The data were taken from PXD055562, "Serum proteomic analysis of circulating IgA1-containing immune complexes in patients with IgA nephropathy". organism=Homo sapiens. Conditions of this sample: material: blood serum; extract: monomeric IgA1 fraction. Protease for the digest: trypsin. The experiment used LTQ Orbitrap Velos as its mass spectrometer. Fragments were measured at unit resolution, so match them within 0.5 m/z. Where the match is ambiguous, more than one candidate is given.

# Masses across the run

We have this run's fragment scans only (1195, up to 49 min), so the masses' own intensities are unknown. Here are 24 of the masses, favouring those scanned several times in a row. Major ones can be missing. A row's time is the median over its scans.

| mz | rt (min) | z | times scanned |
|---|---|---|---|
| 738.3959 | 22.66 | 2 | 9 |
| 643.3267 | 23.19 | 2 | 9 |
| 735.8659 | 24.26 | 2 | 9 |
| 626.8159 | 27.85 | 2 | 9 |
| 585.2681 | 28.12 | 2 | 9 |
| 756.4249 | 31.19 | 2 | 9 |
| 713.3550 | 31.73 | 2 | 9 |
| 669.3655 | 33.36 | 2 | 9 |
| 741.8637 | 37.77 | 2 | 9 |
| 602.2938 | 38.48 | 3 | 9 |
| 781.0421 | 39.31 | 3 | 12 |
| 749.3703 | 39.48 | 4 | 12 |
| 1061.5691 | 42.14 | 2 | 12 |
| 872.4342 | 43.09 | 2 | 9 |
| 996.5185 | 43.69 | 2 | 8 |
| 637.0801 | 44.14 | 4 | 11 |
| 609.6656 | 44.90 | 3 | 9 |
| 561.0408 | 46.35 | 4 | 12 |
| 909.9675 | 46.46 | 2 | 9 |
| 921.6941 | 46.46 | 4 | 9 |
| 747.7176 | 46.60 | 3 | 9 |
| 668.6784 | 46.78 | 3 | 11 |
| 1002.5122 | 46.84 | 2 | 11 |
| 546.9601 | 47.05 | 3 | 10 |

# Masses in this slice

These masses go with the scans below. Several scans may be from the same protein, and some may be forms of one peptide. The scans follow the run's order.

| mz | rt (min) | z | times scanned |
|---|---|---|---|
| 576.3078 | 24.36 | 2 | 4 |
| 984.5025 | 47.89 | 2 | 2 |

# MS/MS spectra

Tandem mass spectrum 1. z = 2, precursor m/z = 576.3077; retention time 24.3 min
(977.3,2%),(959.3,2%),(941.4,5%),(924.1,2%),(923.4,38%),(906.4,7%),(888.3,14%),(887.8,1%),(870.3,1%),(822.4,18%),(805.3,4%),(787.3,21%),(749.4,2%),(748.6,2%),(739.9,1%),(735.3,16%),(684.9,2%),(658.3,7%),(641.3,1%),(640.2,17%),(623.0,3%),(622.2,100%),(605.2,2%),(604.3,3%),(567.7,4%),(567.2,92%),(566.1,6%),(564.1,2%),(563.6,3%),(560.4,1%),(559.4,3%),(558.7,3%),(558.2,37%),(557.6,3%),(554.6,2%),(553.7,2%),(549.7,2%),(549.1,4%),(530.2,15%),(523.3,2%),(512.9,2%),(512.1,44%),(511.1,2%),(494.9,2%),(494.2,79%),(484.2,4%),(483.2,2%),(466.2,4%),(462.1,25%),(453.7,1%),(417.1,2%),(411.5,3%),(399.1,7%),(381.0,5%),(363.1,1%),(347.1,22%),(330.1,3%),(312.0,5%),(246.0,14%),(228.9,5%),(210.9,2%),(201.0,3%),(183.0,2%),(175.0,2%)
Peak assignments: b5 622.2; precursor-H2O++ 567.2; b4 494.2; b6 735.3; y4 530.2; y5 658.3; a4 466.2; b5-H2O 604.3; b8 977.3; y1 175.0
Top candidate: DYSKQIELR
Probability: 75%
Lower-ranked matches: other - 25%
From: Centrosomal protein of 135 kDa (CEP135, Q66GS9), if the peptide is right

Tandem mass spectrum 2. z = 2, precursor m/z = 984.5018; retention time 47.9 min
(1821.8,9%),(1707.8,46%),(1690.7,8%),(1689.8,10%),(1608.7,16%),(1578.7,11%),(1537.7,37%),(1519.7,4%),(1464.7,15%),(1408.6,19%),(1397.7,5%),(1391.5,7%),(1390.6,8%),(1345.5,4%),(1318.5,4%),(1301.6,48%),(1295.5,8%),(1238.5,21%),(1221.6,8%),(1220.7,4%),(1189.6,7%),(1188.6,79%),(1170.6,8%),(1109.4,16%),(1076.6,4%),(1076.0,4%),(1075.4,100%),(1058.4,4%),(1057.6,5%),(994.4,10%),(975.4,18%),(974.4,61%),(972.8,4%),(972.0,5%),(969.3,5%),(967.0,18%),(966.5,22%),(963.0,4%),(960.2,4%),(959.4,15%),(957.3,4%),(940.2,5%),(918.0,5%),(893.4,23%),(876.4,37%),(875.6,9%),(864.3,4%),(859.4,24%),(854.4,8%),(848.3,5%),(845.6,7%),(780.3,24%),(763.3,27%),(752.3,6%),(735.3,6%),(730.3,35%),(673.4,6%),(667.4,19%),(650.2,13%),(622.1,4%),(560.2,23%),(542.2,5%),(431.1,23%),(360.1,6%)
Peak assignments: y10 1075.4; y11 1188.6; y9 974.4; y12 1301.6; y15 1707.8; b13 1537.7; b7-NH3 876.4; y7 730.3; b6-NH3 763.3; y8 859.4; b6 780.3; y4 431.1; b7 893.4; y5 560.2; a8 966.5; b10 1238.5; b5 667.4; b12 1408.6; b9 1109.4; b14 1608.7; y13 1464.7; b5-NH3 650.2; y14 1578.7; b15-H2O or y15-H2O 1689.8; b8 994.4; b16 1821.8; b11 1295.5; b10-NH3 1221.6; y15++ 854.4; b12-H2O 1390.6; y11-H2O 1170.6; y11 isotope 1189.6; y3 360.1; y6 673.4; a6 752.3; y5-H2O 542.2; y10-H2O 1057.6; b13-H2O 1519.7
Top candidate: FLENYLLTDEGLEAVNK
Probability: 99%
Lower-ranked matches: -
From: Maltose/maltodextrin-binding periplasmic protein (malE, P0AEX9, Escherichia coli)

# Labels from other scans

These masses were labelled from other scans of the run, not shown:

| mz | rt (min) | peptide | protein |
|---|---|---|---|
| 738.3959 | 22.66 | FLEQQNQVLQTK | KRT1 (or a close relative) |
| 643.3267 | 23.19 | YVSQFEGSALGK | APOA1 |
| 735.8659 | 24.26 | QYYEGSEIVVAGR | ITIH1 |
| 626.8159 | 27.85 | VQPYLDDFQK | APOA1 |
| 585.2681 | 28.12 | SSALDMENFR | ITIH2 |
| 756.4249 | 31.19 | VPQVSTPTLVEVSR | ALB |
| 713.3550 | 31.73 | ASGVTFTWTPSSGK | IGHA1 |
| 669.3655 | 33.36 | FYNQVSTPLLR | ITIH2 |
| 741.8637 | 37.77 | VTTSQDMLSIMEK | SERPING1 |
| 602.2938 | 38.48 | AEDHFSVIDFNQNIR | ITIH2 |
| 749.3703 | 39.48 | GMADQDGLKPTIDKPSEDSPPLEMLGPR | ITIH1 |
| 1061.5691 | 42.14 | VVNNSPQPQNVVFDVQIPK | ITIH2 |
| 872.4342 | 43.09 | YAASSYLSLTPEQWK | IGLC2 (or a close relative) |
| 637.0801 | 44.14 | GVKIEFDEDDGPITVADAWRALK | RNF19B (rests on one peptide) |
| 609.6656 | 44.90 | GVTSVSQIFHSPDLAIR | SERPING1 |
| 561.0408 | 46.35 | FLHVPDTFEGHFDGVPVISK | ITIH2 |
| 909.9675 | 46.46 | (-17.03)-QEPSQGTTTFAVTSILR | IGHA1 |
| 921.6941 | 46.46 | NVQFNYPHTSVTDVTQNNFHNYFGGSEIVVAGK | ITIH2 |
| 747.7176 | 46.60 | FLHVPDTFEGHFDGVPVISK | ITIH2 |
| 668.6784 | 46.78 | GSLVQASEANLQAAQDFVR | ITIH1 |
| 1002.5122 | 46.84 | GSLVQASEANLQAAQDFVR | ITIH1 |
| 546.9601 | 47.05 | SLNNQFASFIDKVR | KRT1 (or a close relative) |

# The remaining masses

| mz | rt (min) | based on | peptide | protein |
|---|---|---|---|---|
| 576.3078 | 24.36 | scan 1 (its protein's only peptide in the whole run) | DYSKQIELR (uncertain) | CEP135, if the peptide is right (rests on one peptide) |
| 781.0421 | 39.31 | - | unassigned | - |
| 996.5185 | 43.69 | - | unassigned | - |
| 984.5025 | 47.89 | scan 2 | FLENYLLTDEGLEAVNK | malE |